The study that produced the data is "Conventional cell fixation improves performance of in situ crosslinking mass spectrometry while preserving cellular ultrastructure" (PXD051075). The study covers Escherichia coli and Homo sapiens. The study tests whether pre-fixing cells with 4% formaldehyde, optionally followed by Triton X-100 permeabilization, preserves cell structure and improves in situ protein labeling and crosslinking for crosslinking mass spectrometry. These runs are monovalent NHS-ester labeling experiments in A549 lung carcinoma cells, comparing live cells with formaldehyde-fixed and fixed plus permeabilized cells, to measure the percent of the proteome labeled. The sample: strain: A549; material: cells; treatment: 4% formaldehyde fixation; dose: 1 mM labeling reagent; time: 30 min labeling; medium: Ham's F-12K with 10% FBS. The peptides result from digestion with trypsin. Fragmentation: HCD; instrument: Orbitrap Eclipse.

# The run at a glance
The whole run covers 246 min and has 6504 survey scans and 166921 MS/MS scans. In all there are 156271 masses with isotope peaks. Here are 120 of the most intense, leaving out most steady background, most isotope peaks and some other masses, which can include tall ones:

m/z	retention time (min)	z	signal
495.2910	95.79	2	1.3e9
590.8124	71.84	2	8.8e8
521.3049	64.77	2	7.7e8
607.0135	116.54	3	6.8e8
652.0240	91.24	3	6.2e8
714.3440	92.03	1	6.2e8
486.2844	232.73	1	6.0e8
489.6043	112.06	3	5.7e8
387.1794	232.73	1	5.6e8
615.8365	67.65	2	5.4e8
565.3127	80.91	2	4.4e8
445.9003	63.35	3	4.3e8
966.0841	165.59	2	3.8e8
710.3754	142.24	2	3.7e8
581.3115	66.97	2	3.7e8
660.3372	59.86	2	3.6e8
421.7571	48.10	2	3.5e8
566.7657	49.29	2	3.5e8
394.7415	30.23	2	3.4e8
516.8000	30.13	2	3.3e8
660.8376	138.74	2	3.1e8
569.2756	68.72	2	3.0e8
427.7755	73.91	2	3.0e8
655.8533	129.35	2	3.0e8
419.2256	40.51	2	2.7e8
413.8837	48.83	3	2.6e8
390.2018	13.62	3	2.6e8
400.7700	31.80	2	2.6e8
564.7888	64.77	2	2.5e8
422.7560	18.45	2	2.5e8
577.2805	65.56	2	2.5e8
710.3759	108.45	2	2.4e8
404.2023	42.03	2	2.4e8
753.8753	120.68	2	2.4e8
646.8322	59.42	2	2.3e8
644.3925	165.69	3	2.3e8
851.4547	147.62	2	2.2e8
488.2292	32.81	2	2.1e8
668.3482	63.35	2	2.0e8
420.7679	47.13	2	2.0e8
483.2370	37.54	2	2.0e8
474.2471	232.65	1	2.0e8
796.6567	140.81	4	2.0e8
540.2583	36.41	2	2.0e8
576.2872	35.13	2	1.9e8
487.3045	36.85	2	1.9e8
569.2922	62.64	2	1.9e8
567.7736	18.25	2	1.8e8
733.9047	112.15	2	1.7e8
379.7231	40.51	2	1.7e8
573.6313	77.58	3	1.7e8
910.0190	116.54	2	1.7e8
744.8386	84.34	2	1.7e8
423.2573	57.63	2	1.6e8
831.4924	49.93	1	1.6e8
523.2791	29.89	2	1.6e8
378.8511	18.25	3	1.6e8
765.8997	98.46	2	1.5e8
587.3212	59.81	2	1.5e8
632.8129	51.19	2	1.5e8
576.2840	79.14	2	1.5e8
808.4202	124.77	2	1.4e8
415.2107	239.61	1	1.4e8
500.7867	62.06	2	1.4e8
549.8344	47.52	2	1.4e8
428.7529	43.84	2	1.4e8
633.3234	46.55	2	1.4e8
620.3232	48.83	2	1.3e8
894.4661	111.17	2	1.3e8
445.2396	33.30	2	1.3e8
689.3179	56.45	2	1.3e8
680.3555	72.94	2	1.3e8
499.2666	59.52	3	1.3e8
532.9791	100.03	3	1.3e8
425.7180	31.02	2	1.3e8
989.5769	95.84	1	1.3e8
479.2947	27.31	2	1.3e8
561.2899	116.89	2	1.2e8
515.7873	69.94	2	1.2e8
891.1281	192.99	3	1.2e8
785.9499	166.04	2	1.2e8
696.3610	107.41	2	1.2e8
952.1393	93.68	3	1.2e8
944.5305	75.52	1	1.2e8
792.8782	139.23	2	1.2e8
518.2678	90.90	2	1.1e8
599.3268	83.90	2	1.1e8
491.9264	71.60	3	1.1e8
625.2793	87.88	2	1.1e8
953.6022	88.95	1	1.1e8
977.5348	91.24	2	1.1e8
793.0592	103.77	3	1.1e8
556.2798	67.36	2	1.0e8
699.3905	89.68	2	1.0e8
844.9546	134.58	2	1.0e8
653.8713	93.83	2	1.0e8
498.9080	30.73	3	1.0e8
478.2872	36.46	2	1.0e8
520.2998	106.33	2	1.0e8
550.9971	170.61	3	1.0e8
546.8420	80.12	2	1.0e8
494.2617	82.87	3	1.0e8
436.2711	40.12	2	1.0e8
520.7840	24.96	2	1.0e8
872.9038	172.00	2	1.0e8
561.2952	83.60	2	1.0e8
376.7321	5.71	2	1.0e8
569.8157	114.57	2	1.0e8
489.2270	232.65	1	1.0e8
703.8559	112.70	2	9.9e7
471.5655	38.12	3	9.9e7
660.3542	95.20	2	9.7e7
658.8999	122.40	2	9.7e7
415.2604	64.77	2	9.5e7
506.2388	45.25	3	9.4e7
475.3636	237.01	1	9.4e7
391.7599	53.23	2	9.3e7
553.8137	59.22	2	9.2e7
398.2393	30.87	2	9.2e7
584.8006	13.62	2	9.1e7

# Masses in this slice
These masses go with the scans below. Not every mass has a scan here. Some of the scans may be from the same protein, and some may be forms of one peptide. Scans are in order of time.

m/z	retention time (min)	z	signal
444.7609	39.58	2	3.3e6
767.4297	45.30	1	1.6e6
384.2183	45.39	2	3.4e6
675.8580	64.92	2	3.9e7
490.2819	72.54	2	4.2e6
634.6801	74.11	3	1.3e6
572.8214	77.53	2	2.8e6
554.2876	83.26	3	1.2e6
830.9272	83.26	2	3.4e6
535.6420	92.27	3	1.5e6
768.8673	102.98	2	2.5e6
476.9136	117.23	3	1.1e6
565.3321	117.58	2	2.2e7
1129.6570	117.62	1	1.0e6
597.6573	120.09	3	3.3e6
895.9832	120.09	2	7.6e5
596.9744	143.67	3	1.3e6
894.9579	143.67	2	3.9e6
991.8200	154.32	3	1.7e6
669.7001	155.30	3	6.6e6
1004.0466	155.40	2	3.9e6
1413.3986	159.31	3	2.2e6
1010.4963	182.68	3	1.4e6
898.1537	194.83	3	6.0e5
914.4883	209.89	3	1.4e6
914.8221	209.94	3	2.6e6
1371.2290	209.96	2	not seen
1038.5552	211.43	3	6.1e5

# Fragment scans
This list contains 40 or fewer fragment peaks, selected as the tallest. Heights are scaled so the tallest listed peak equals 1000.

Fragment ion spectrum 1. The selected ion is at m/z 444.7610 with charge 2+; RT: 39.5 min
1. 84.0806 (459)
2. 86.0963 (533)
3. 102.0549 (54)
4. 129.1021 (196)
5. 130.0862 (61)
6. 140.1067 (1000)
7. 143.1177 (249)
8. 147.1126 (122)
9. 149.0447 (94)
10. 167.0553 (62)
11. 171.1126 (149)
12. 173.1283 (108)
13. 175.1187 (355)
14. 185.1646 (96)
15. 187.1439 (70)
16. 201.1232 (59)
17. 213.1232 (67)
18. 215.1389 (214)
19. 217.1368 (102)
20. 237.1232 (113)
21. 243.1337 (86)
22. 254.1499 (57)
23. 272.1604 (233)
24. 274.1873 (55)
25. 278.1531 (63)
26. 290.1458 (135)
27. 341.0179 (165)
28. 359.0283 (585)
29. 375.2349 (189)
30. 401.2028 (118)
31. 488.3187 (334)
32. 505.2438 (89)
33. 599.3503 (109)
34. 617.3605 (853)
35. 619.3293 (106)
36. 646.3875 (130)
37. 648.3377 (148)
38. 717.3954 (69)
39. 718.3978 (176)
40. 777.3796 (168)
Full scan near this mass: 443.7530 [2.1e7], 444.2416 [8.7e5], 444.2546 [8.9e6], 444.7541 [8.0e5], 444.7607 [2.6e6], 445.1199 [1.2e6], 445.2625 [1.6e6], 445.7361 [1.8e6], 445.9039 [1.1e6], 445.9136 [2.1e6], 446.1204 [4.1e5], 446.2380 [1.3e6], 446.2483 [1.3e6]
Peak labels: 175.1187 = y1 +R, 274.1873 = y2 +V, 375.2349 = y3 +T, 488.3187 = y4 +I, 617.3605 = y5 +E, 272.1604 = b2 +SK[Propionyl], 401.2028 = b3 +E, 599.3503 = y5-H2O, 254.1499 = b2-H2O, 86.0963 = immonium L/I, 102.0549 = immonium E
First choice: SK[Propionyl]EITVR
Match probability: 90%
Close rivals: none
Protein: Probable ATP-dependent RNA helicase DDX5 (DDX5, P17844)

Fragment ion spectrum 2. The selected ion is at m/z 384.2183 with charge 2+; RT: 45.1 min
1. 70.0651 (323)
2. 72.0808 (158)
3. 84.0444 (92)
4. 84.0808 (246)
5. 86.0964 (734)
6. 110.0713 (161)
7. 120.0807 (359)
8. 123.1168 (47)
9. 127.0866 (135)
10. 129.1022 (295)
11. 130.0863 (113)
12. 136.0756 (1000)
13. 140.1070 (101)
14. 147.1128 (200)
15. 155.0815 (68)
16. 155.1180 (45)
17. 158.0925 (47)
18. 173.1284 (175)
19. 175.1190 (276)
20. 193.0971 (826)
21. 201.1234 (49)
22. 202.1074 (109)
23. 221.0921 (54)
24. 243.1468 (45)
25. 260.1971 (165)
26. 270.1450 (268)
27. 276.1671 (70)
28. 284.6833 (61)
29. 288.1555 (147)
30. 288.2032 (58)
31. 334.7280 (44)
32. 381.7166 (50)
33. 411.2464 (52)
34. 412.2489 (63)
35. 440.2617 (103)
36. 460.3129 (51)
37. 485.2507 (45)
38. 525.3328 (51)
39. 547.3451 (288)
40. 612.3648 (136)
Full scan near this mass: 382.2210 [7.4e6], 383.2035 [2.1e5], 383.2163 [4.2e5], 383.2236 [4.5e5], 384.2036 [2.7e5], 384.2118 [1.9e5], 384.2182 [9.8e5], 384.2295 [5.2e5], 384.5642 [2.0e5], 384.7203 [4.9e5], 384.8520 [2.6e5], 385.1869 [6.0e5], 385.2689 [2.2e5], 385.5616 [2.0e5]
Peak labels: 147.1128 = y1 +K, 260.1971 = y2 +L, 460.3129 = y4 +SL, 547.3451 = y5 +S, 221.0921 = b2 +GY, 129.1022 = y1-H2O, 130.0863 = y1-NH3, 193.0971 = a2, 173.1284 = internal SL-CO, 201.1234 = internal SL, 270.1450 = internal SSL-H2O, 288.1555 = internal SSL, 84.0808 = immonium K-NH3, 86.0964 = immonium L/I, 136.0756 = immonium Y
First choice: GYSSLLK
Match probability: 90%
Close rivals: none
Protein: Probable ATP-dependent RNA helicase DDX5 (DDX5, P17844)

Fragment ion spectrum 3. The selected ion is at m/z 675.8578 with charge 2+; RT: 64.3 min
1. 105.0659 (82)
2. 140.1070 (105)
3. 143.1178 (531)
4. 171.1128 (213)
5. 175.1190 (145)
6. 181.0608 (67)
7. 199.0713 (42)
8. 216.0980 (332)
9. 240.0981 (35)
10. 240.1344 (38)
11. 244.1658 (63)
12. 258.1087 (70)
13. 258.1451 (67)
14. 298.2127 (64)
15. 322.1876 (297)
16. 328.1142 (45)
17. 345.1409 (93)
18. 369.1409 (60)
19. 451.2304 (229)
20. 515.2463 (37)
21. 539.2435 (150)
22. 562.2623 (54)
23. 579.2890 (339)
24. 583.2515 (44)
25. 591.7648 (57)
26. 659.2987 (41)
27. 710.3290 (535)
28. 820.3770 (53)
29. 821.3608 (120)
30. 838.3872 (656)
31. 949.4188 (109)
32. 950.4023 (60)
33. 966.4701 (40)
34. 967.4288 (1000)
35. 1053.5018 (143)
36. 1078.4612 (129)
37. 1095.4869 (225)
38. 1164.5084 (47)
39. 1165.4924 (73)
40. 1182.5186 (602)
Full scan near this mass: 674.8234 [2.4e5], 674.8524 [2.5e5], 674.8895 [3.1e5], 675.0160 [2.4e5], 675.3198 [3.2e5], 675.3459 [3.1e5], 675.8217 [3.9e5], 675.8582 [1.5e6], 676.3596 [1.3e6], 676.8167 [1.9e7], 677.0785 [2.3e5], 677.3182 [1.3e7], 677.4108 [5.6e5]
Peak labels: 244.1658 = y2 +PK, 966.4701 = y9, 1053.5018 = y10 +S, 298.2127 = b2 +LK[Propionyl]
First choice: LK[Propionyl]STC[Carbamidomethyl]IYGGAPK
Match probability: 35%
Close rivals: something unlisted 65%
Protein: Probable ATP-dependent RNA helicase DDX5 (DDX5, P17844) (or a close relative), if the peptide is right

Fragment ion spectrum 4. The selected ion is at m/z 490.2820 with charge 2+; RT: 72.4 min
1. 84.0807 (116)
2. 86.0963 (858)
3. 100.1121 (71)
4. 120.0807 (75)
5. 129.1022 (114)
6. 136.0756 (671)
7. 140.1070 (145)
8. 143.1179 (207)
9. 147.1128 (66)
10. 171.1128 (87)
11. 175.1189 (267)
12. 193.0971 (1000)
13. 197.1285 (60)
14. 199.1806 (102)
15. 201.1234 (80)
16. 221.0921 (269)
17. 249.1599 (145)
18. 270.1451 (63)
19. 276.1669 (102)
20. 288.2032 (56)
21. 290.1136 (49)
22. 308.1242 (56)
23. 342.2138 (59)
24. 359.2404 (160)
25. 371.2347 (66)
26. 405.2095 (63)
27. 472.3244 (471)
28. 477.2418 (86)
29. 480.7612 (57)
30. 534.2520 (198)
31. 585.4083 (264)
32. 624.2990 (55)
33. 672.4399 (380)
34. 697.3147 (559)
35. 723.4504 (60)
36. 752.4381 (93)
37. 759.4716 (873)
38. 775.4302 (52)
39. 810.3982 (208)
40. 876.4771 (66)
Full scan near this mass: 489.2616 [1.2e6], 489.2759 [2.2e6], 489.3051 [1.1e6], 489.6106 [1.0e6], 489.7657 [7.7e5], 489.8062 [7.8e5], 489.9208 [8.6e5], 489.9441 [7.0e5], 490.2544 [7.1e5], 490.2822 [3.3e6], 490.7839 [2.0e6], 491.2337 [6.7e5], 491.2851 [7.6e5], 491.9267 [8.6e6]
Relative to scan 2, the neutral mass is about 212.13 Da heavier. Recurring here: scan 2's b2. Moved by the same mass: scan 2's y1 to 359.2404 (y2 here), y2 to 472.3244 (y3 here), y4 to 672.4399 (y5 here), y5 to 759.4716 (y6 here).
Peak labels: 175.1189 = y1 +R, 359.2404 = y2 +K[Propionyl], 472.3244 = y3 +L, 585.4083 = y4 +L, 672.4399 = y5 +S, 759.4716 = y6 +S, 221.0921 = b2 +GY, 308.1242 = b3 +S, 342.2138 = y2-NH3, 371.2347 = y6-H2O++, 290.1136 = b3-H2O, 193.0971 = a2, 201.1234 = internal SL, 86.0963 = immonium L/I, 136.0756 = immonium Y
First choice: GYSSLLK[Propionyl]R
Match probability: 90%
Close rivals: none
Protein: Probable ATP-dependent RNA helicase DDX5 (DDX5, P17844)

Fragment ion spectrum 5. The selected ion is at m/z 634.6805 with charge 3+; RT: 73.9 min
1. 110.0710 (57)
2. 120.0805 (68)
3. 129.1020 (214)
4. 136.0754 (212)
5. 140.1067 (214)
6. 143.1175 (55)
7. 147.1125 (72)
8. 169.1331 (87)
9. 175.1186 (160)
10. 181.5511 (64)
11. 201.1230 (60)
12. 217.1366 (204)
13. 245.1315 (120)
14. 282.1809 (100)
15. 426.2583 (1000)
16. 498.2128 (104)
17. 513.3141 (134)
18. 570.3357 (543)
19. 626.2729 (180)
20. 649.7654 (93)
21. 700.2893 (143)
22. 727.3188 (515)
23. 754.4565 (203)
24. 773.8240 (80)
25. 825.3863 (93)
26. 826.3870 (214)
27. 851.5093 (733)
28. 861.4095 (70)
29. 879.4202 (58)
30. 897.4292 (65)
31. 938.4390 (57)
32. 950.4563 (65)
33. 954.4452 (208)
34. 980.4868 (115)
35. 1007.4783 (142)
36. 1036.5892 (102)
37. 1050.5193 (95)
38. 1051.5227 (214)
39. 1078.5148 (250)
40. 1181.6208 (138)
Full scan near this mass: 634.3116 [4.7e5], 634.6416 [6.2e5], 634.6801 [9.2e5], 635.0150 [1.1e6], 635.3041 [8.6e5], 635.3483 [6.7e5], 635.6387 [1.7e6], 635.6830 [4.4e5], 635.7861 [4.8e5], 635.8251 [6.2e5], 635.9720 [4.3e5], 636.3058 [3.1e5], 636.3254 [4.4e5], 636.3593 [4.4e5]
Peak labels: 175.1186 = y1 +R, 513.3141 = y4 +PQI, 570.3357 = y5 +G, 754.4565 = y6 +K[Propionyl], 851.5093 = y7 +P, 426.2583 = y7++, 1036.5892 = y10 +GGA, 980.4868 = b9, 1051.5227 = b10 +A, 282.1809 = internal PK[Propionyl], 136.0754 = immonium Y
First choice: LKSTC[Carbamidomethyl]IYGGAPK[Propionyl]GPQIR
Match probability: 40%
Close rivals: something unlisted 60%
Protein: Probable ATP-dependent RNA helicase DDX5 (DDX5, P17844) (or a close relative), if the peptide is right

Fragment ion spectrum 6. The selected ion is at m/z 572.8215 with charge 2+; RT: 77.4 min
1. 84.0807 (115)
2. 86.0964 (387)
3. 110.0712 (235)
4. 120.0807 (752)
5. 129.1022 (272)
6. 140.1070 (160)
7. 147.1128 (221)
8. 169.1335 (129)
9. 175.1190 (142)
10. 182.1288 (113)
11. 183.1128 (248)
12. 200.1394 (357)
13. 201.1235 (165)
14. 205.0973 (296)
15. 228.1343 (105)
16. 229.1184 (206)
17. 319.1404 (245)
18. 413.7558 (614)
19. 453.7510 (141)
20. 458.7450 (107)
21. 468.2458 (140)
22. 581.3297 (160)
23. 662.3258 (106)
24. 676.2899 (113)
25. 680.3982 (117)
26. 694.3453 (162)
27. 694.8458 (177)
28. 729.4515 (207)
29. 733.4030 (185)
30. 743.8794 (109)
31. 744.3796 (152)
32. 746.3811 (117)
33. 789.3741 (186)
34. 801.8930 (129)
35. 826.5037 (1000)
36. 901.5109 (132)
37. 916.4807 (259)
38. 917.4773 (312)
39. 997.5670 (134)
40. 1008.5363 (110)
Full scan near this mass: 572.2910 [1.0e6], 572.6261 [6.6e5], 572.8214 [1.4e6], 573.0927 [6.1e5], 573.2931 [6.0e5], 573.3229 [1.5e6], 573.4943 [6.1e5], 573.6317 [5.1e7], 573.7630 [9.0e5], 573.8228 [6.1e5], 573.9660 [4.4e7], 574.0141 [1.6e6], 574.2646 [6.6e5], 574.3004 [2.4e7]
Peak labels: 147.1128 = y1 +K, 729.4515 = y6, 826.5037 = y7 +P, 413.7558 = y7++, 997.5670 = y9 +GN, 205.0973 = b2 +FG, 319.1404 = b3 +N, 129.1022 = y1-H2O, 468.2458 = internal PGEK[Propionyl], 581.3297 = internal PGEK[Propionyl]L, 680.3982 = internal PGEK[Propionyl]LV, 84.0807 = immonium K-NH3, 86.0964 = immonium L/I, 120.0807 = immonium F
First choice: FGNPGEK[Propionyl]LVK
Match probability: 90%
Close rivals: none
Protein: Probable ATP-dependent RNA helicase DDX5 (DDX5, P17844)

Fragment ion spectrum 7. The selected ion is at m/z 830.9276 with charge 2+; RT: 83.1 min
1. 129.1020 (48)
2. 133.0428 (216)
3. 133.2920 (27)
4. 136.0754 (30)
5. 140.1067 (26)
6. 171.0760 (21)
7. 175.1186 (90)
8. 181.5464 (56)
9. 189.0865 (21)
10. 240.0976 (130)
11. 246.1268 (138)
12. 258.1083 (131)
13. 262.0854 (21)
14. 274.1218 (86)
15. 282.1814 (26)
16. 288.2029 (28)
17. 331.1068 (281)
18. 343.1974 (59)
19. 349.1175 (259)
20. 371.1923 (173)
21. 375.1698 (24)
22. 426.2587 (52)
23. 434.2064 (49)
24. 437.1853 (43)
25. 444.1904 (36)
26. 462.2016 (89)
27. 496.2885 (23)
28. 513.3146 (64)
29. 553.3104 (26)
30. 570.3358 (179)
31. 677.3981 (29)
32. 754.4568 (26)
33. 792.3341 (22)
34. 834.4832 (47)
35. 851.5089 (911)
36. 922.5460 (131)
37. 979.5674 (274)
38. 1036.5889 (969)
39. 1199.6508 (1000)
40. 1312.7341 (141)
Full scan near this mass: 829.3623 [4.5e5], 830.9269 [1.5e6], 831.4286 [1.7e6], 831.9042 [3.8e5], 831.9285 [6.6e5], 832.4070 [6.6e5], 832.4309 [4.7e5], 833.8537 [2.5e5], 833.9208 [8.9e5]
Peak labels: 175.1186 = y1 +R, 288.2029 = y2 +I, 513.3146 = y4 +PQ, 570.3358 = y5 +G, 754.4568 = y6 +K[Propionyl], 851.5089 = y7 +P, 426.2587 = y7++, 922.5460 = y8 +A, 979.5674 = y9 +G, 1036.5889 = y10 +G, 1199.6508 = y11 +Y, 1312.7341 = y12 +I, 189.0865 = b2 +ST, 349.1175 = b3 +C[Carbamidomethyl], 462.2016 = b4 +I, 496.2885 = y4-NH3, 553.3104 = y5-NH3, 834.4832 = y7-NH3, 171.0760 = b2-H2O, 331.1068 = b3-H2O, 444.1904 = b4-H2O, 792.3341 = b8-H2O, 434.2064 = a4, 246.1268 = internal C[Carbamidomethyl]I-CO, 262.0854 = internal TC[Carbamidomethyl], 274.1218 = internal C[Carbamidomethyl]I, 282.1814 = internal PK[Propionyl], 375.1698 = internal TC[Carbamidomethyl]I, 437.1853 = internal C[Carbamidomethyl]IY, 677.3981 = internal PK[Propionyl]GPQI, 133.0428 = immonium C(cam), 136.0754 = immonium Y
First choice: STC[Carbamidomethyl]IYGGAPK[Propionyl]GPQIR
Match probability: 90%
Close rivals: none
Protein: Probable ATP-dependent RNA helicase DDX5 (DDX5, P17844) (or a close relative)

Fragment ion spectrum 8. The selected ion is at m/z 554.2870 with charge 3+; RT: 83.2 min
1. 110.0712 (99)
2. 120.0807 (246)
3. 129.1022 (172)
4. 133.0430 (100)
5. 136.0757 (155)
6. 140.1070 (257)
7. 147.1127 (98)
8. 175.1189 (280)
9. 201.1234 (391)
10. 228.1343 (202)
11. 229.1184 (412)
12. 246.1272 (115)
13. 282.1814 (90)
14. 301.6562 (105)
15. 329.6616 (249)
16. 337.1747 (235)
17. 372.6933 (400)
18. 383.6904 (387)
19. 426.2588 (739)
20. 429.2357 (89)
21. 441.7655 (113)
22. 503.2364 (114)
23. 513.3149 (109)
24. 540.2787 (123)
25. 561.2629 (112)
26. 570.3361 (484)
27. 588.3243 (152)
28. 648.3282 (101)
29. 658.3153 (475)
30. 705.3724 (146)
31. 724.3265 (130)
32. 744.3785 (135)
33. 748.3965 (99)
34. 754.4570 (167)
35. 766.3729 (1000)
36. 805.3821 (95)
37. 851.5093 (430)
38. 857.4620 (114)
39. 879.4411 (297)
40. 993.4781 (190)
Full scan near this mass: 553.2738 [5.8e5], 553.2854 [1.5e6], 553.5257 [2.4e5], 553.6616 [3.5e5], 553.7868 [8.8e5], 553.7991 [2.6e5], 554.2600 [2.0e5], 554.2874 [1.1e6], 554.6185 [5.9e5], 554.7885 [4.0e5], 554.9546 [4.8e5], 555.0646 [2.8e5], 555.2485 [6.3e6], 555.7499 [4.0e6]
Peak labels: 175.1189 = y1 +R, 513.3149 = y4 +PQI, 570.3361 = y5 +G, 754.4570 = y6 +K[Propionyl], 851.5093 = y7 +P, 426.2588 = y7++, 133.0430 = immonium C(cam), 136.0757 = immonium Y
First choice: STC[Carbamidomethyl]IYGGAPK[Propionyl]GPQIR
Match probability: 40%
Close rivals: something unlisted 60%
Protein: Probable ATP-dependent RNA helicase DDX5 (DDX5, P17844) (or a close relative), if the peptide is right

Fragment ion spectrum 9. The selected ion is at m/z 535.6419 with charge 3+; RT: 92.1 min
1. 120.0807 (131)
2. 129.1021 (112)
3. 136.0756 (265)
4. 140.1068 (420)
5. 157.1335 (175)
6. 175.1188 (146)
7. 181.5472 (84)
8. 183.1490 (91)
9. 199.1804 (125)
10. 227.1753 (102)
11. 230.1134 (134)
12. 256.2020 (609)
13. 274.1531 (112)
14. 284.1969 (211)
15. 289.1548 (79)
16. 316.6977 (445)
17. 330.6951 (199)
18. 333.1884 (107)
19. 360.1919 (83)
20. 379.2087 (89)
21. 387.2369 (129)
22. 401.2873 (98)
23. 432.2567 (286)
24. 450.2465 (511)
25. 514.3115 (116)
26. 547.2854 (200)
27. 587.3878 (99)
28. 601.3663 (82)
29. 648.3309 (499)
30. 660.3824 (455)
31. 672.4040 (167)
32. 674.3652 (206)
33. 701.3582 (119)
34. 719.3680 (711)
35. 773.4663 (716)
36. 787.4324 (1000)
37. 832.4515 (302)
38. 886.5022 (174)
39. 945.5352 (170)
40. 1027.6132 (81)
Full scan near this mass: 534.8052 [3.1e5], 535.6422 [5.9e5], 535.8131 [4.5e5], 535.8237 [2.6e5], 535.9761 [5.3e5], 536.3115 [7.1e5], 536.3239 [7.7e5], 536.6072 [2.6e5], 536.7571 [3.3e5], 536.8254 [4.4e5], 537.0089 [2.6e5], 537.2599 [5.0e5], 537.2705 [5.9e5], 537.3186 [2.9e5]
Peak labels: 175.1188 = y1 +R, 333.1884 = y3 +AS, 432.2567 = y4 +V, 547.2854 = y5 +D, 648.3309 = y6 +T, 719.3680 = y7 +A, 360.1919 = y7++, 832.4515 = y8 +I, 945.5352 = y9 +L, 379.2087 = b3 +HGK[Propionyl], 450.2465 = b4 +A, 274.1531 = b5++ +P, 660.3824 = b6 +I, 330.6951 = b6++, 773.4663 = b7 +L, 387.2369 = b7++, 701.3582 = y7-H2O, 199.1804 = internal IL-CO, 227.1753 = internal IL
First choice: HGK[Propionyl]APILIATDVASR
Match probability: 90%
Close rivals: none
Protein: Probable ATP-dependent RNA helicase DDX5 (DDX5, P17844)

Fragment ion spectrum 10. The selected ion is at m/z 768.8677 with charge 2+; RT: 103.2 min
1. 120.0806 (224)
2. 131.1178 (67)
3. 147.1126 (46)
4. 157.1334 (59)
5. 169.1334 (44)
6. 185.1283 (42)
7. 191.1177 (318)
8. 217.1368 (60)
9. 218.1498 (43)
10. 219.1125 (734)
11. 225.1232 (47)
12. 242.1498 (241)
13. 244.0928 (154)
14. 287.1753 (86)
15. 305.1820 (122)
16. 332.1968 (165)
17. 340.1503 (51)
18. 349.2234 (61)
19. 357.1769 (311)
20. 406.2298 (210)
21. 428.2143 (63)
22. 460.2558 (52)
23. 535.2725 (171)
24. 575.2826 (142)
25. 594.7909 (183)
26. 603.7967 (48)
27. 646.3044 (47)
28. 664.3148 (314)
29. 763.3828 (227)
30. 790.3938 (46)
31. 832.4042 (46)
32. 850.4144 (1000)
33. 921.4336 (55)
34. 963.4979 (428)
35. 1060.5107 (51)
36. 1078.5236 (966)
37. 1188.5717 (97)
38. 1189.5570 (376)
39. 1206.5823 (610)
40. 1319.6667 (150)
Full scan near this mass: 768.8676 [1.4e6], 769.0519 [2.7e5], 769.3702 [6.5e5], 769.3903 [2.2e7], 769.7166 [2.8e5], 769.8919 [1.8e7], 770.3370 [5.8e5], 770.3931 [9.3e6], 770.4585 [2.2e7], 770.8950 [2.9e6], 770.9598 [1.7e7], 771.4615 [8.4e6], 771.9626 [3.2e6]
Peak labels: 790.3938 = y6, 921.4336 = y7 +M, 185.1283 = y1-H2O, 428.2143 = y3-H2O, 217.1368 = a2
First choice: LMEEIMSEKENK[Propionyl]
Match probability: 20%
Close rivals: LMEEIMSEK[Propionyl]ENK 20%; something unlisted 60%
Protein: Probable ATP-dependent RNA helicase DDX5 (DDX5, P17844), if the peptide is right

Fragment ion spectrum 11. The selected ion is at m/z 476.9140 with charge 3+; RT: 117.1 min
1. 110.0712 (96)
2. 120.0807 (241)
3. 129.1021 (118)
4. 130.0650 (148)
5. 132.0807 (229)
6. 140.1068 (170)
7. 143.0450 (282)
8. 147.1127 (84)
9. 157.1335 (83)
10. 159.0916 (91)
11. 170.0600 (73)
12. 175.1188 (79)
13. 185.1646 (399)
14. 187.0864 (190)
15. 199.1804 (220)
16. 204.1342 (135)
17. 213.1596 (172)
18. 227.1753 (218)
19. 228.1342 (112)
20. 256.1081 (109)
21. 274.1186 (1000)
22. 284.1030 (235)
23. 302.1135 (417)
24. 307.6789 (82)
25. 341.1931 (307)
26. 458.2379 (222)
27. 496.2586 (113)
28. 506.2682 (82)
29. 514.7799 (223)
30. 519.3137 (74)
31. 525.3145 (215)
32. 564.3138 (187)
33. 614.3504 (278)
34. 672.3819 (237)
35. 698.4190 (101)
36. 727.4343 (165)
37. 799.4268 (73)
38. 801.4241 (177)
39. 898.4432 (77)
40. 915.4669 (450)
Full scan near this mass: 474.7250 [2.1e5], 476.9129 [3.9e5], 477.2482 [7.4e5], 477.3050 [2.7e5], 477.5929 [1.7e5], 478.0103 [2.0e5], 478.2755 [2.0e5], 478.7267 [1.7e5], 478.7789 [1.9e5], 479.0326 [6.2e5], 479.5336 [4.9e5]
Peak labels: 147.1127 = y1 +K, 204.1342 = y2 +G, 341.1931 = y3 +H, 525.3145 = y4 +K[Propionyl], 672.3819 = y5 +F, 801.4241 = y6 +E, 915.4669 = y7 +N, 458.2379 = y7++, 514.7799 = y8++ +L, 564.3138 = y9++ +V, 302.1135 = b2 +DW, 129.1021 = y1-H2O, 898.4432 = y7-NH3, 506.2682 = y8-NH3++, 284.1030 = b2-H2O, 496.2586 = b4-H2O, 274.1186 = a2, 185.1646 = internal VL-CO, 213.1596 = internal VL, 228.1342 = internal LN, 110.0712 = immonium H, 120.0807 = immonium F, 159.0916 = immonium W
First choice: DWVLNEFK[Propionyl]HGK
Match probability: 90%
Close rivals: none
Protein: Probable ATP-dependent RNA helicase DDX5 (DDX5, P17844)

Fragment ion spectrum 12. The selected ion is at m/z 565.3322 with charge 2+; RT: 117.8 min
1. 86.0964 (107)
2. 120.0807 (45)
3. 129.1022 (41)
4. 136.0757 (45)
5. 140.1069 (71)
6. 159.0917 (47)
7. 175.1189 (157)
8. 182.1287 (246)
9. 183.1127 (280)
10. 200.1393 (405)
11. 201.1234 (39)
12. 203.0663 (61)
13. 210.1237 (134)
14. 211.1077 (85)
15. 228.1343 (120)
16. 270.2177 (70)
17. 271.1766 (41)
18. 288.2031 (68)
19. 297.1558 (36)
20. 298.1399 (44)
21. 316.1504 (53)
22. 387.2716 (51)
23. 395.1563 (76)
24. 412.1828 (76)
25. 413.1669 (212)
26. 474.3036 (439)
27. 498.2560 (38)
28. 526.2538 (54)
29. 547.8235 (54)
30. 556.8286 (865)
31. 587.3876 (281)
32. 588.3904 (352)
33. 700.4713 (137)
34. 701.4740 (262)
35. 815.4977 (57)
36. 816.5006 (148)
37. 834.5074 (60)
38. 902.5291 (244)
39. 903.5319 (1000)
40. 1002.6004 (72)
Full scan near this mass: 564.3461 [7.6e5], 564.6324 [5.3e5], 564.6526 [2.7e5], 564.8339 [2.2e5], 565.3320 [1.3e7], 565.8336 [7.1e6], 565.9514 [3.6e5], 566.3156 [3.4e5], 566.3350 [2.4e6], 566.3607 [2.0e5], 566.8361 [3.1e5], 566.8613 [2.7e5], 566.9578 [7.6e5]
Peak labels: 175.1189 = y1 +R, 288.2031 = y2 +L, 387.2716 = y3 +V, 474.3036 = y4 +S, 587.3876 = y5 +I, 700.4713 = y6 +L, 815.4977 = y7 +D, 902.5291 = y8 +S, 228.1343 = b2 +QV, 271.1766 = y2-NH3, 210.1237 = b2-H2O, 211.1077 = b2-NH3, 297.1558 = b3-H2O, 298.1399 = b3-NH3, 412.1828 = b4-H2O, 413.1669 = b4-NH3, 526.2538 = b5-NH3, 200.1393 = a2, 183.1127 = internal IS-H2O, 201.1234 = internal IS, 203.0663 = internal SD, 316.1504 = internal SDL, 86.0964 = immonium L/I
First choice: QVSDLISVLR
Match probability: 99%
Close rivals: none
Protein: Probable ATP-dependent RNA helicase DDX5 (DDX5, P17844)

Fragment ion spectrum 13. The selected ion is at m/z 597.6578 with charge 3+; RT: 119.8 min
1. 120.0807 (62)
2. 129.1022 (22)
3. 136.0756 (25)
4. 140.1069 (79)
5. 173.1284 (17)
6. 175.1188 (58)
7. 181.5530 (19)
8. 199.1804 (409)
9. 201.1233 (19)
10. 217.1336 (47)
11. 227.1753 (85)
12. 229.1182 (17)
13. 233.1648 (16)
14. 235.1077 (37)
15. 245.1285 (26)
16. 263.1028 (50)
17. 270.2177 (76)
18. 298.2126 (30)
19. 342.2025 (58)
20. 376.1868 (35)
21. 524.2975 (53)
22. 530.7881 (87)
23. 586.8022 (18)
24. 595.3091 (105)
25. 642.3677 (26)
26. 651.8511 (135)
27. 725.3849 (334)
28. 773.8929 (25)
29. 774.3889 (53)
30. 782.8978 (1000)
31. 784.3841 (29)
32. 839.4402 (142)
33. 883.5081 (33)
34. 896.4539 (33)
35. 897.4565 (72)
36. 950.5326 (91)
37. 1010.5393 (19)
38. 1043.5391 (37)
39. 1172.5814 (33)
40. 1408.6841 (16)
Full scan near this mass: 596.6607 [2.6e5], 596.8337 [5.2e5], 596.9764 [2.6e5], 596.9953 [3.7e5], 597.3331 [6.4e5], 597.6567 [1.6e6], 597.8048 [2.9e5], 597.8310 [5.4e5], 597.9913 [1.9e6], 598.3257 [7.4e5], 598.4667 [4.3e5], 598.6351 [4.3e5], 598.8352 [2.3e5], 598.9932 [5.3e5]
Peak labels: 175.1188 = y1 +R, 530.7881 = y8++, 595.3091 = y9++ +E, 651.8511 = y10++ +L, 725.3849 = y11++ +F, 782.8978 = y12++ +D, 839.4402 = y13++ +I, 227.1753 = b2 +LI, 342.2025 = b3 +D, 642.3677 = y5-NH3, 883.5081 = y7-NH3, 1043.5391 = y8-NH3, 1172.5814 = y9-NH3, 773.8929 = y12-H2O++, 774.3889 = y12-NH3++, 199.1804 = a2, 201.1233 = internal ID-CO, 229.1182 = internal ID, 235.1077 = internal DF-CO, 263.1028 = internal DF, 376.1868 = internal IDF, 120.0807 = immonium F
First choice: LIDFLEC[Carbamidomethyl]GK[Propionyl]TNLRR
Match probability: 90%
Close rivals: none
Protein: Probable ATP-dependent RNA helicase DDX5 (DDX5, P17844)

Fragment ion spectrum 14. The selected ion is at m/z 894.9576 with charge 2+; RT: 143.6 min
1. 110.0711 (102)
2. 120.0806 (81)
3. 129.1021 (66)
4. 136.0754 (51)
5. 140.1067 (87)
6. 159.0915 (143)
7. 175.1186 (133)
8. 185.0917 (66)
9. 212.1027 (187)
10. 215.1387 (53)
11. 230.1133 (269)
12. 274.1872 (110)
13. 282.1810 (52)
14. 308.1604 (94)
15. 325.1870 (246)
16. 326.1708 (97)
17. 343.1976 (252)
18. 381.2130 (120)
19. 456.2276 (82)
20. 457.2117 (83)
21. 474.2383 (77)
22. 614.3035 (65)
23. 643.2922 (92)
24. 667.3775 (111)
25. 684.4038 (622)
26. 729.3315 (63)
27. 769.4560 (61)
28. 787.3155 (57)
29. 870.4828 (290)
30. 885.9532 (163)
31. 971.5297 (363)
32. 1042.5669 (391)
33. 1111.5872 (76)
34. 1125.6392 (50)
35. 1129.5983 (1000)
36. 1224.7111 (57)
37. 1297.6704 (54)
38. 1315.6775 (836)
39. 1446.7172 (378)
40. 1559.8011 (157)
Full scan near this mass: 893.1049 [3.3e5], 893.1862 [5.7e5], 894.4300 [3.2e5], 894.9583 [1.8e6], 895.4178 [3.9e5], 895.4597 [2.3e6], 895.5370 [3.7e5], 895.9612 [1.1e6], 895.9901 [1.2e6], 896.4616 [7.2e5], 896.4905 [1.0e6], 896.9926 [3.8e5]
Peak labels: 175.1186 = y1 +R, 274.1872 = y2 +V, 684.4038 = y5 +PK[Propionyl]E, 870.4828 = y6 +W, 971.5297 = y7 +T, 1042.5669 = y8 +A, 1129.5983 = y9 +S, 1315.6775 = y10 +W, 1446.7172 = y11 +M, 1559.8011 = y12 +L, 230.1133 = b2 +QT, 343.1976 = b3 +L, 474.2383 = b4 +M, 667.3775 = y5-NH3, 1111.5872 = y9-H2O, 1297.6704 = y10-H2O, 212.1027 = b2-H2O, 325.1870 = b3-H2O, 326.1708 = b3-NH3, 456.2276 = b4-H2O, 457.2117 = b4-NH3, 643.2922 = b5-NH3, 729.3315 = b6-H2O, 885.9532 = precursor-H2O++, 215.1387 = internal TL, 282.1810 = internal PK[Propionyl], 159.0915 = immonium W
First choice: QTLMWSATWPK[Propionyl]EVR
Match probability: 90%
Close rivals: none
Protein: Probable ATP-dependent RNA helicase DDX5 (DDX5, P17844) (or a close relative)

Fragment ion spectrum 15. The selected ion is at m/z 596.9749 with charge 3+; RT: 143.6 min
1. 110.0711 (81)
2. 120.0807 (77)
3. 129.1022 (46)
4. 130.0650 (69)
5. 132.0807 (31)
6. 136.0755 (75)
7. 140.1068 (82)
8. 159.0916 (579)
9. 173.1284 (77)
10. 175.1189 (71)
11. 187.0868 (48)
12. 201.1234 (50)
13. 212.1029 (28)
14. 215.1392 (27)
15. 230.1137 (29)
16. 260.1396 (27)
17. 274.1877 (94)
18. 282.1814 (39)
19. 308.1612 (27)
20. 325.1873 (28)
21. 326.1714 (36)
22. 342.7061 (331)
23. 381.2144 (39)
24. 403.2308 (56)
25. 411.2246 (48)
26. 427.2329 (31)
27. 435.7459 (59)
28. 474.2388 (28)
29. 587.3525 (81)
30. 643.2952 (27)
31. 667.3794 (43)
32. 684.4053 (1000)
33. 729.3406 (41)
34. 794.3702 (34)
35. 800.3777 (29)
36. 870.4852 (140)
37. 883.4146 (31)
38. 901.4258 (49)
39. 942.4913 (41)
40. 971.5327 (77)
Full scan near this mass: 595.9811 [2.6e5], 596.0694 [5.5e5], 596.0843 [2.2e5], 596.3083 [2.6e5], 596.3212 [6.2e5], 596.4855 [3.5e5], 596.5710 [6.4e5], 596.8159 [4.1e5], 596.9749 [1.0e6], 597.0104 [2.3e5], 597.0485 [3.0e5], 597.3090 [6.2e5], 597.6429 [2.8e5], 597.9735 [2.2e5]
The same neutral mass as scan 14, in a different charge state and at about the same time. Shared peaks include scan 14's b2, b4, y1, y2, y5, y6 and y7.
Peak labels: 175.1189 = y1 +R, 274.1877 = y2 +V, 403.2308 = y3 +E, 587.3525 = y4 +K[Propionyl], 684.4053 = y5 +P, 342.7061 = y5++, 870.4852 = y6 +W, 435.7459 = y6++, 971.5327 = y7 +T, 230.1137 = b2 +QT, 474.2388 = b4 +LM, 667.3794 = y5-NH3, 427.2329 = y6-NH3++, 212.1029 = b2-H2O, 325.1873 = b3-H2O, 326.1714 = b3-NH3, 643.2952 = b5-NH3, 729.3406 = b6-H2O, 800.3777 = b7-H2O, 901.4258 = b8-H2O, 215.1392 = internal TL, 282.1814 = internal PK[Propionyl], 411.2246 = internal PK[Propionyl]E, 159.0916 = immonium W
First choice: QTLMWSATWPK[Propionyl]EVR
Match probability: 90%
Close rivals: none
Protein: Probable ATP-dependent RNA helicase DDX5 (DDX5, P17844) (or a close relative)

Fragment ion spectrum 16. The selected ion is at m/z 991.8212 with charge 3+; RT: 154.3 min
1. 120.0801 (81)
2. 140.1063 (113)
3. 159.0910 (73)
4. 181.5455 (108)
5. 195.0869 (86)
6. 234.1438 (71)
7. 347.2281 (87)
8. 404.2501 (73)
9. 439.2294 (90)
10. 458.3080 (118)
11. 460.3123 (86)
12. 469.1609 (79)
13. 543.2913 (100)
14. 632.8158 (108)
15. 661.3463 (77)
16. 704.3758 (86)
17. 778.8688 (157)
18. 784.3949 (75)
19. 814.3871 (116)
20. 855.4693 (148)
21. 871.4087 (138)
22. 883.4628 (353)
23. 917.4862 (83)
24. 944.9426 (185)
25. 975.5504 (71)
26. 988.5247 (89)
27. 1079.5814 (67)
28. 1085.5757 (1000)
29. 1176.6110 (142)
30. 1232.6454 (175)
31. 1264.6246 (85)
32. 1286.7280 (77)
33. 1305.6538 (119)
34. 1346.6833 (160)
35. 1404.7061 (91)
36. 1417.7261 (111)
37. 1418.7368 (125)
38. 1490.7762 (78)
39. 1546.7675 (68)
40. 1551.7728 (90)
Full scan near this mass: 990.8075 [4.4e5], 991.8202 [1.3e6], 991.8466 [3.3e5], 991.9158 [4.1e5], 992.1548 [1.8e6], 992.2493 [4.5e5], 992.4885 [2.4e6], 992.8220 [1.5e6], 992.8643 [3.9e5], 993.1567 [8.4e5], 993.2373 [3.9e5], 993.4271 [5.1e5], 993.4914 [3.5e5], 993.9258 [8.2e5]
Peak labels: 458.3080 = y4, 704.3758 = y6 +MD, 917.4862 = y8 +NV, 988.5247 = y9 +A, 1085.5757 = y10 +P, 543.2913 = y10++, 1232.6454 = y11 +F, 1346.6833 = y12 +N, 1417.7261 = y13 +A, 1546.7675 = y14 +E, 195.0869 = b2 +GH, 469.1609 = b4 +NC[Carbamidomethyl], 1264.6246 = b11, 632.8158 = b11++, 778.8688 = b13++ +YE, 814.3871 = b14++ +A, 871.4087 = b15++ +N, 944.9426 = b16++ +F, 120.0801 = immonium F, 1418.7368 = y13 isotope
First choice: GHNC[Carbamidomethyl]PKPVLNFYEANFPANVMDVIAR
Match probability: 90%
Close rivals: none
Protein: Probable ATP-dependent RNA helicase DDX5 (DDX5, P17844)

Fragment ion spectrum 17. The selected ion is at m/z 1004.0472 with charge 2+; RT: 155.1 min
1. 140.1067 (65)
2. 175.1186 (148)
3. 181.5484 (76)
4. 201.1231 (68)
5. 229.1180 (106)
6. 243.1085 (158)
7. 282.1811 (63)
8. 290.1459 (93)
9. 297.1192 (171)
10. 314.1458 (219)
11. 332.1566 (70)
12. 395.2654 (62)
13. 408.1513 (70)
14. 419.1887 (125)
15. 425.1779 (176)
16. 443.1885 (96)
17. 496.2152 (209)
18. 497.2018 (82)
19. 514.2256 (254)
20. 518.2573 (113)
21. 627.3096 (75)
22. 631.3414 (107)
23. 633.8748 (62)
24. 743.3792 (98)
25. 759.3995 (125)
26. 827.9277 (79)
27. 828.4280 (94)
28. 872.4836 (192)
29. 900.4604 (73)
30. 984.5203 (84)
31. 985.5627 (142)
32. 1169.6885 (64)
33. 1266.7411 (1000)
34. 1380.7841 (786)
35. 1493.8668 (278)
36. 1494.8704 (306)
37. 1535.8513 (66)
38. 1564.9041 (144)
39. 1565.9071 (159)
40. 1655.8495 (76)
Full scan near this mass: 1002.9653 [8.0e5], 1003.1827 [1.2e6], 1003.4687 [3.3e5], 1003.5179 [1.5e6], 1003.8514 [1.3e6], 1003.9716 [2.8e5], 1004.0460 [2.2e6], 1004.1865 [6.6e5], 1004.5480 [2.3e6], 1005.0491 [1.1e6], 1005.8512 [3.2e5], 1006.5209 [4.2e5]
Peak labels: 175.1186 = y1 +R, 290.1459 = y2 +D, 419.1887 = y3 +E, 518.2573 = y4 +V, 631.3414 = y5 +L, 759.3995 = y6 +Q, 872.4836 = y7 +L, 985.5627 = y8 +L, 1169.6885 = y9 +K[Propionyl], 1266.7411 = y10 +P, 633.8748 = y10++, 1380.7841 = y11 +N, 1493.8668 = y12 +I, 1564.9041 = y13 +A, 443.1885 = b4, 514.2256 = b5 +A, 627.3096 = b6 +I, 297.1192 = b3-H2O, 425.1779 = b4-H2O, 496.2152 = b5-H2O, 497.2018 = b5-NH3, 201.1231 = internal VE-CO, 229.1180 = internal VE, 243.1085 = internal NQ, 282.1811 = internal PK[Propionyl], 314.1458 = internal ANQ, 395.2654 = internal PK[Propionyl]L, 1494.8704 = y12 isotope, 1565.9071 = y13 isotope
First choice: EANQAINPK[Propionyl]LLQLVEDR
Match probability: 90%
Close rivals: none
Protein: Probable ATP-dependent RNA helicase DDX5 (DDX5, P17844)

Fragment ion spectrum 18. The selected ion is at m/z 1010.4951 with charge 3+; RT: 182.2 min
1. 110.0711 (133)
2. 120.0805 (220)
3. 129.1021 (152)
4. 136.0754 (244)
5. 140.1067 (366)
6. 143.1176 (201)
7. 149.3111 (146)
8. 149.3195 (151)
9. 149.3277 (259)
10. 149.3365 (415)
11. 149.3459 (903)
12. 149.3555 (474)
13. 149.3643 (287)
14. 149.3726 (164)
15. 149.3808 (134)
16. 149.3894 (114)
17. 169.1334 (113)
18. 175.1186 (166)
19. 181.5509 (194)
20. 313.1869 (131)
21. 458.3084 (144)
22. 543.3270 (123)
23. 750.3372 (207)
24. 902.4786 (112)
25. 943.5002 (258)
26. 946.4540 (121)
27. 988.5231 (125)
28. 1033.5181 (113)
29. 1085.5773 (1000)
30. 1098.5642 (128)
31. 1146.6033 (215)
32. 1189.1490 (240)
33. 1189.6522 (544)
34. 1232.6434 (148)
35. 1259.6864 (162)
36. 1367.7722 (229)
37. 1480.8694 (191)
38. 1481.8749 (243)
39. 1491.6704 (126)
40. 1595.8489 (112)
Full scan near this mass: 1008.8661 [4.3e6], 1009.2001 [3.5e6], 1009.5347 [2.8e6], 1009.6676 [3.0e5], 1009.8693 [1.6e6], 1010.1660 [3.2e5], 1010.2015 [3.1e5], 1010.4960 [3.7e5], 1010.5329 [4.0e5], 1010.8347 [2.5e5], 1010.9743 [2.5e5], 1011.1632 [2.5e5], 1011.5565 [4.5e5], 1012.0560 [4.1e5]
Peak labels: 175.1186 = y1 +R, 458.3084 = y4 +VIA, 988.5231 = y9, 1085.5773 = y10 +P, 1232.6434 = y11 +F, 750.3372 = b6, 946.4540 = b8 +PV, 1033.5181 = y18-H2O++, 110.0711 = immonium H, 120.0805 = immonium F, 136.0754 = immonium Y
First choice: GHNC[Carbamidomethyl]PK[Propionyl]PVLNFYEANFPANVMDVIAR
Match probability: 40%
Close rivals: something unlisted 60%
Protein: Probable ATP-dependent RNA helicase DDX5 (DDX5, P17844), if the peptide is right

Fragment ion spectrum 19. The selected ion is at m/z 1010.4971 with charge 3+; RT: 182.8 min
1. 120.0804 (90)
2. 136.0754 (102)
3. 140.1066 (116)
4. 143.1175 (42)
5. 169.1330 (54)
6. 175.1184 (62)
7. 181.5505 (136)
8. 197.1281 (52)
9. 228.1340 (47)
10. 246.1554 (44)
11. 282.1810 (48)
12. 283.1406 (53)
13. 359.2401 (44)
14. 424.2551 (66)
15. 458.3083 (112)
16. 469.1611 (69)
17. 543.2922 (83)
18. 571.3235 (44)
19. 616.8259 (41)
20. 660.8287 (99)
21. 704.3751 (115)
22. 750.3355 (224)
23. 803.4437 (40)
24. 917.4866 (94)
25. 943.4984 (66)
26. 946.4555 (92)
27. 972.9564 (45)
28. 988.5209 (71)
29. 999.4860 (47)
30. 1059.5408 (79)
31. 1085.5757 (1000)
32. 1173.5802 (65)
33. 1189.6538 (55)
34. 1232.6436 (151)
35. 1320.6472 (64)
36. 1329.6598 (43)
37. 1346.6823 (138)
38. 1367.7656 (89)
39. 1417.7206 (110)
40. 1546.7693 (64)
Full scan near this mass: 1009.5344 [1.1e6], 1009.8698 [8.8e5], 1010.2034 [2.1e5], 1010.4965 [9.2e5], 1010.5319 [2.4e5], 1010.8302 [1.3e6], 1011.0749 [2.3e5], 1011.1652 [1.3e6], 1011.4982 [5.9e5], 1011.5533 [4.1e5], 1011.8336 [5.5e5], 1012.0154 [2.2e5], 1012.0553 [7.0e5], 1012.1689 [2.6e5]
Against scan 16, this peptide measures about 56.03 Da heavier. Recurring here: that scan's y8, y9, y10, y10++, y11, y12, y13 and y14. Shifted by that mass, divided by the ion's charge: scan 16's b11 to 1320.6472, b11++ to 660.8287, b16++ to 972.9564.
Peak labels: 175.1184 = y1 +R, 246.1554 = y2 +A, 359.2401 = y3 +I, 458.3083 = y4 +V, 704.3751 = y6 +MD, 803.4437 = y7 +V, 917.4866 = y8 +N, 988.5209 = y9 +A, 1085.5757 = y10 +P, 543.2922 = y10++, 1232.6436 = y11 +F, 616.8259 = y11++, 1346.6823 = y12 +N, 1417.7206 = y13 +A, 1546.7693 = y14 +E, 469.1611 = b4, 750.3355 = b6 +PK[Propionyl], 946.4555 = b8 +PV, 1059.5408 = b9 +L, 1173.5802 = b10 +N, 1320.6472 = b11 +F, 660.8287 = b11++, 972.9564 = b16++, 1329.6598 = y12-NH3, 169.1330 = internal PV-CO, 197.1281 = internal PV, 228.1340 = internal LN, 282.1810 = internal PK[Propionyl], 283.1406 = internal PAN, 424.2551 = internal PVLN, 571.3235 = internal PVLNF, 120.0804 = immonium F, 136.0754 = immonium Y
First choice: GHNC[Carbamidomethyl]PK[Propionyl]PVLNFYEANFPANVMDVIAR
Match probability: 90%
Close rivals: none
Protein: Probable ATP-dependent RNA helicase DDX5 (DDX5, P17844)

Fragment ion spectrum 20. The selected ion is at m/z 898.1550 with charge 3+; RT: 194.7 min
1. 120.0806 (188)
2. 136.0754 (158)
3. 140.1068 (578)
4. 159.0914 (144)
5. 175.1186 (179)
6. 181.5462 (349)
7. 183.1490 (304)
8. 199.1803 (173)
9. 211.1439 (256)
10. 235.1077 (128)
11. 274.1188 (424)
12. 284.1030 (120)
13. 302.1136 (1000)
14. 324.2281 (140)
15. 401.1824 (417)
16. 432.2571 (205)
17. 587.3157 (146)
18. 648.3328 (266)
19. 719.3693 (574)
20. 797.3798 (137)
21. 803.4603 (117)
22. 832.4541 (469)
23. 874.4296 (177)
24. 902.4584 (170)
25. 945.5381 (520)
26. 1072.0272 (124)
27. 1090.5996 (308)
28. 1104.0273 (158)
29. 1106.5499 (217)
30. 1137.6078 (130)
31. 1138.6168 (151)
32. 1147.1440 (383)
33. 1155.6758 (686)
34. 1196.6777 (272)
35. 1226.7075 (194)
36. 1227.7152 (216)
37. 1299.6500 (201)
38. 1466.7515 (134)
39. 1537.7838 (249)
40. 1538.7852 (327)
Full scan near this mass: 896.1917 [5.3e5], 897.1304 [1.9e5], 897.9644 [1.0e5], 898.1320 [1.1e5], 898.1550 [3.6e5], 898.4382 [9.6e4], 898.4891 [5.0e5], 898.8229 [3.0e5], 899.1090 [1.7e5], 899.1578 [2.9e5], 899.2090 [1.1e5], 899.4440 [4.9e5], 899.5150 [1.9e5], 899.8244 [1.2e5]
Peak labels: 175.1186 = y1 +R, 432.2571 = y4 +VAS, 648.3328 = y6 +TD, 719.3693 = y7 +A, 832.4541 = y8 +I, 945.5381 = y9 +L, 1155.6758 = y11 +PI, 1226.7075 = y12 +A, 302.1136 = b2 +DW, 401.1824 = b3 +V, 1466.7515 = b11, 1537.7838 = b12 +A, 284.1030 = b2-H2O, 274.1188 = a2, 183.1490 = internal PI-CO, 211.1439 = internal PI, 324.2281 = internal PIL, 120.0806 = immonium F, 159.0914 = immonium W, 1227.7152 = y12 isotope, 1538.7852 = b12 isotope
First choice: DWVLNEFK[Propionyl]HGK[Propionyl]APILIATDVASR
Match probability: 35%
Close rivals: something unlisted 65%
Protein: Probable ATP-dependent RNA helicase DDX5 (DDX5, P17844), if the peptide is right

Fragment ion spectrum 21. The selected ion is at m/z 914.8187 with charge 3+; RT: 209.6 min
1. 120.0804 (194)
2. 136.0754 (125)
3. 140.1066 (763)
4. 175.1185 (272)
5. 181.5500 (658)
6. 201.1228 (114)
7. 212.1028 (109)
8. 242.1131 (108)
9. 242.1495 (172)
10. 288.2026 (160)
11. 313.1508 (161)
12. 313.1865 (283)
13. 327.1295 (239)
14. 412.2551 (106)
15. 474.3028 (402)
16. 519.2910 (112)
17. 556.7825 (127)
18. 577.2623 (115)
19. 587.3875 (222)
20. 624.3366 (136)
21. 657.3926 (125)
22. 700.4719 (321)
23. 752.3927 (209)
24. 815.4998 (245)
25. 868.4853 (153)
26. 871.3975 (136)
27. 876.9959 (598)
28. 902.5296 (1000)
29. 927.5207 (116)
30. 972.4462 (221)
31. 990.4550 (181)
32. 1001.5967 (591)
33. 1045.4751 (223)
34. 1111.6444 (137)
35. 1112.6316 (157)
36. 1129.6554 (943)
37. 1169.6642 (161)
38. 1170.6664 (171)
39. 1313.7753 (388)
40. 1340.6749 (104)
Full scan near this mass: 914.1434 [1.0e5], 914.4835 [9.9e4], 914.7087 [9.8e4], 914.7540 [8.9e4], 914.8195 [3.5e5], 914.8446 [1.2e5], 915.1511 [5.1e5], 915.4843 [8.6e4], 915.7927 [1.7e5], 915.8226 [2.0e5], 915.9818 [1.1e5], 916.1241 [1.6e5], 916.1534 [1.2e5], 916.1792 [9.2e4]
Peak labels: 175.1185 = y1 +R, 288.2026 = y2 +L, 474.3028 = y4 +SV, 587.3875 = y5 +I, 700.4719 = y6 +L, 815.4998 = y7 +D, 902.5296 = y8 +S, 1001.5967 = y9 +V, 1129.6554 = y10 +Q, 876.9959 = y15++, 927.5207 = y16++ +T, 990.4550 = b9, 1111.6444 = y10-H2O, 1112.6316 = y10-NH3, 868.4853 = y15-NH3++, 242.1131 = b3-H2O, 313.1508 = b4-H2O, 577.2623 = b6-H2O, 871.3975 = b8-H2O, 972.4462 = b9-H2O, 201.1228 = internal IS, 212.1028 = internal PN, 120.0804 = immonium F, 136.0754 = immonium Y
First choice: TGTAYTFFTPNNIK[Carbamidomethyl]QVSDLISVLR
Match probability: 35%
Close rivals: something unlisted 65%
Protein: Probable ATP-dependent RNA helicase DDX5 (DDX5, P17844), if the peptide is right

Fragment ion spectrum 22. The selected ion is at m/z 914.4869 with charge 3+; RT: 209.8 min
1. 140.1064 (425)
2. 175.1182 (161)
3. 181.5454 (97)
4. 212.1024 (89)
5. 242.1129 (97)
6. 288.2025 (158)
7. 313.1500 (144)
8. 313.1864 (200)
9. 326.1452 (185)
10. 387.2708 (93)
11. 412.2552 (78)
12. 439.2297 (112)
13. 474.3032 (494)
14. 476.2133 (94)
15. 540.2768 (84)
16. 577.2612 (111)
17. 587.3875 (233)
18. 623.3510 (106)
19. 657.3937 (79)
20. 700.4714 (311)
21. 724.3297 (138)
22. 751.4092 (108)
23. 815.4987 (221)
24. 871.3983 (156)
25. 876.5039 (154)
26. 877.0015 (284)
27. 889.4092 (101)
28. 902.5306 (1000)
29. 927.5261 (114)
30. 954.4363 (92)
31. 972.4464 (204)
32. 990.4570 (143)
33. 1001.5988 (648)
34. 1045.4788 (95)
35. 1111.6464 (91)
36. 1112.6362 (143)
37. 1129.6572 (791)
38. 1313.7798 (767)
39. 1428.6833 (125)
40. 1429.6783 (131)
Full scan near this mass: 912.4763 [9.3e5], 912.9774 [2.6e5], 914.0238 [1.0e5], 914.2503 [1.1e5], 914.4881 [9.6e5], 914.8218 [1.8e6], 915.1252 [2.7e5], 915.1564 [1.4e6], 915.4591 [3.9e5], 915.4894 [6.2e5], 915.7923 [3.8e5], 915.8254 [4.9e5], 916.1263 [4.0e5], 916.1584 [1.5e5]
Against scan 12, this peptide measures about 1611.79 Da heavier. Recurring here: that scan's y1, y2, y3, y4, y5, y6, y7 and y8.
Peak labels: 175.1182 = y1 +R, 288.2025 = y2 +L, 387.2708 = y3 +V, 474.3032 = y4 +S, 587.3875 = y5 +I, 700.4714 = y6 +L, 815.4987 = y7 +D, 902.5306 = y8 +S, 1001.5988 = y9 +V, 1129.6572 = y10 +Q, 1313.7798 = y11 +K[Propionyl], 657.3937 = y11++, 876.5039 = y15++, 889.4092 = b8, 990.4570 = b9 +T, 1428.6833 = b13, 1111.6464 = y10-H2O, 1112.6362 = y10-NH3, 242.1129 = b3-H2O, 313.1500 = b4-H2O, 476.2133 = b5-H2O, 577.2612 = b6-H2O, 724.3297 = b7-H2O, 871.3983 = b8-H2O, 972.4464 = b9-H2O, 212.1024 = internal PN, 313.1864 = internal K[Propionyl]Q, 326.1452 = internal PNN, 412.2552 = internal NIK[Propionyl], 439.2297 = internal PNNI, 623.3510 = internal PNNIK[Propionyl], 751.4092 = internal PNNIK[Propionyl]Q, 877.0015 = y15++ isotope, 1429.6783 = b13 isotope
First choice: TGTAYTFFTPNNIK[Propionyl]QVSDLISVLR
Match probability: 90%
Close rivals: none
Protein: Probable ATP-dependent RNA helicase DDX5 (DDX5, P17844)

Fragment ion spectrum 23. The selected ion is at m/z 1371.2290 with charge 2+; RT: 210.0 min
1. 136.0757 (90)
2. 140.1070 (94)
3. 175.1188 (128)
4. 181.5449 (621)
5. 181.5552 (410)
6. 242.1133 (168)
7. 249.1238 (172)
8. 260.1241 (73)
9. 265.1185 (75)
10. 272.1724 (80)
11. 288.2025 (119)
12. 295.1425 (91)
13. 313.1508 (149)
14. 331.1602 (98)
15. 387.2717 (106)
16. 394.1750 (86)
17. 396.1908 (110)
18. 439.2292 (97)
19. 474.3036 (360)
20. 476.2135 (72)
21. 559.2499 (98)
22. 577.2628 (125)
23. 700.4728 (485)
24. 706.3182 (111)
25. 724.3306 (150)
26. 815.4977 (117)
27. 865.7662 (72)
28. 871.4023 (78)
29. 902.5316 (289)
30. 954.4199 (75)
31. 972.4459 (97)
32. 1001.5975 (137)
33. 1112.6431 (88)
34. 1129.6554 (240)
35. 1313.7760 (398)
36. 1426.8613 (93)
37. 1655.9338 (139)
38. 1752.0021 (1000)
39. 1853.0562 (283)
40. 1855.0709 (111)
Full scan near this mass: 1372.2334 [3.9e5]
The same neutral mass as scan 22, in a different charge state and at about the same time. Recurring here: scan 22's y3, y4, y6, y7, y8, y9, y10 and y11.
Peak labels: 175.1188 = y1 +R, 288.2025 = y2 +L, 387.2717 = y3 +V, 474.3036 = y4 +S, 700.4728 = y6 +LI, 815.4977 = y7 +D, 902.5316 = y8 +S, 1001.5975 = y9 +V, 1129.6554 = y10 +Q, 1313.7760 = y11 +K[Propionyl], 1426.8613 = y12 +I, 1752.0021 = y15 +PNN, 1853.0562 = y16 +T, 260.1241 = b3 +TGT, 331.1602 = b4 +A, 242.1133 = b3-H2O, 313.1508 = b4-H2O, 476.2135 = b5-H2O, 577.2628 = b6-H2O, 724.3306 = b7-H2O, 871.4023 = b8-H2O, 972.4459 = b9-H2O, 249.1238 = internal TF, 265.1185 = internal YT, 295.1425 = internal FF, 396.1908 = internal TFF, 439.2292 = internal PNNI, 136.0757 = immonium Y
First choice: TGTAYTFFTPNNIK[Propionyl]QVSDLISVLR
Match probability: 90%
Close rivals: none
Protein: Probable ATP-dependent RNA helicase DDX5 (DDX5, P17844)

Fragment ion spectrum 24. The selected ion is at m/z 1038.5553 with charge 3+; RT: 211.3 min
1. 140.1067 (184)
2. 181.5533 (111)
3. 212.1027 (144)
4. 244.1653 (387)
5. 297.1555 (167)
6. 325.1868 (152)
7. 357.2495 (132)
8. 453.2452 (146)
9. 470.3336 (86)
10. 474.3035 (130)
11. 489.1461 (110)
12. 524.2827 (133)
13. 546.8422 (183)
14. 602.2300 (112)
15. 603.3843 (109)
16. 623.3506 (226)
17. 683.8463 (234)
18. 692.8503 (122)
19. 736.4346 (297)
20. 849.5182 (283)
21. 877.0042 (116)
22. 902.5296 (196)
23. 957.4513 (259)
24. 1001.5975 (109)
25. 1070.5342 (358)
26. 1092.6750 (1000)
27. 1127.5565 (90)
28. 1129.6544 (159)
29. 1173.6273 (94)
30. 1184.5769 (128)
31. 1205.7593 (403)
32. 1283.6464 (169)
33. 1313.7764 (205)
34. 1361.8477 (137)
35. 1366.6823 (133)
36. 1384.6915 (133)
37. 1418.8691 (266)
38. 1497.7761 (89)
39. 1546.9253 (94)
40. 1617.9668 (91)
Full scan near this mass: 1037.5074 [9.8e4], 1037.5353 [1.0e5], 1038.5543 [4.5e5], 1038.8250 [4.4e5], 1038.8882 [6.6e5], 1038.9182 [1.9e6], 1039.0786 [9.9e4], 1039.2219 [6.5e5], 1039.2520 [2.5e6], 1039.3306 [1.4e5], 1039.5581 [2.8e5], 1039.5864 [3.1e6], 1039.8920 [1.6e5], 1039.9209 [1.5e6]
Peak labels: 474.3035 = y4, 902.5296 = y8, 1001.5975 = y9 +V, 1129.6544 = y10 +Q, 1313.7764 = y11 +K[Propionyl]
First choice: STK[Propionyl]TGTAYTFFTPNNIK[Propionyl]QVSDLISVLR
Match probability: 25%
Close rivals: something unlisted 75%
Protein: Probable ATP-dependent RNA helicase DDX5 (DDX5, P17844), if the peptide is right

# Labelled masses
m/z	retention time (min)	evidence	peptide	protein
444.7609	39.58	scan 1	SK[Propionyl]EITVR	DDX5
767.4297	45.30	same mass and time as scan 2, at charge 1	GYSSLLK	DDX5
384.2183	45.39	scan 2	GYSSLLK	DDX5
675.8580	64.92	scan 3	LK[Propionyl]STC[Carbamidomethyl]IYGGAPK (only a guess)	DDX5 (or a close relative), if the peptide is right
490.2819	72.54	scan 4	GYSSLLK[Propionyl]R	DDX5
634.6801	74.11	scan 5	LKSTC[Carbamidomethyl]IYGGAPK[Propionyl]GPQIR (only a guess)	DDX5 (or a close relative), if the peptide is right
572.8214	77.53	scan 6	FGNPGEK[Propionyl]LVK	DDX5
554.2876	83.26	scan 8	STC[Carbamidomethyl]IYGGAPK[Propionyl]GPQIR (only a guess)	DDX5 (or a close relative), if the peptide is right
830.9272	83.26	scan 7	STC[Carbamidomethyl]IYGGAPK[Propionyl]GPQIR	DDX5 (or a close relative)
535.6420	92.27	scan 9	HGK[Propionyl]APILIATDVASR	DDX5
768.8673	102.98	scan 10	LMEEIMSEKENK[Propionyl] (only a guess)	DDX5, if the peptide is right
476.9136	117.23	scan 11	DWVLNEFK[Propionyl]HGK	DDX5
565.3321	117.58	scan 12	QVSDLISVLR	DDX5
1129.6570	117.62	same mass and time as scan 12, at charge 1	QVSDLISVLR	DDX5
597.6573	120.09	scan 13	LIDFLEC[Carbamidomethyl]GK[Propionyl]TNLRR	DDX5
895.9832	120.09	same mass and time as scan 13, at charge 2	LIDFLEC[Carbamidomethyl]GK[Propionyl]TNLRR	DDX5
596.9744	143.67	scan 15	QTLMWSATWPK[Propionyl]EVR	DDX5 (or a close relative)
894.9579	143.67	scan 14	QTLMWSATWPK[Propionyl]EVR	DDX5 (or a close relative)
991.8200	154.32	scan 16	GHNC[Carbamidomethyl]PKPVLNFYEANFPANVMDVIAR	DDX5
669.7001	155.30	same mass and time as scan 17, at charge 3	EANQAINPK[Propionyl]LLQLVEDR	DDX5
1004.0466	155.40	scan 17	EANQAINPK[Propionyl]LLQLVEDR	DDX5
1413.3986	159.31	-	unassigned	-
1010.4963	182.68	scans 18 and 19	GHNC[Carbamidomethyl]PK[Propionyl]PVLNFYEANFPANVMDVIAR	DDX5
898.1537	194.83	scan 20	DWVLNEFK[Propionyl]HGK[Propionyl]APILIATDVASR (only a guess)	DDX5, if the peptide is right
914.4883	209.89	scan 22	TGTAYTFFTPNNIK[Propionyl]QVSDLISVLR	DDX5
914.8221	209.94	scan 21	TGTAYTFFTPNNIK[Carbamidomethyl]QVSDLISVLR (only a guess)	DDX5, if the peptide is right
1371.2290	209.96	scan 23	TGTAYTFFTPNNIK[Propionyl]QVSDLISVLR	DDX5
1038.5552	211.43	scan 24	STK[Propionyl]TGTAYTFFTPNNIK[Propionyl]QVSDLISVLR (only a guess)	DDX5, if the peptide is right

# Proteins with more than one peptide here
- Scans 1, 2, 4, 6, 7, 9, 11, 12, 13, 14, 15, 16, 17, 19, 22 and 23: 13 peptides of Probable ATP-dependent RNA helicase DDX5 (DDX5, P17844). These scans cover residues 34-43, 79-111, 198-212, 228-241, 274-287, 381-403, 438-478 and 517-524 of its 614 residues. 2 of the peptides could also come from a close relative. Scans 3, 5, 8, 10, 18, 20, 21 and 24 may belong here too.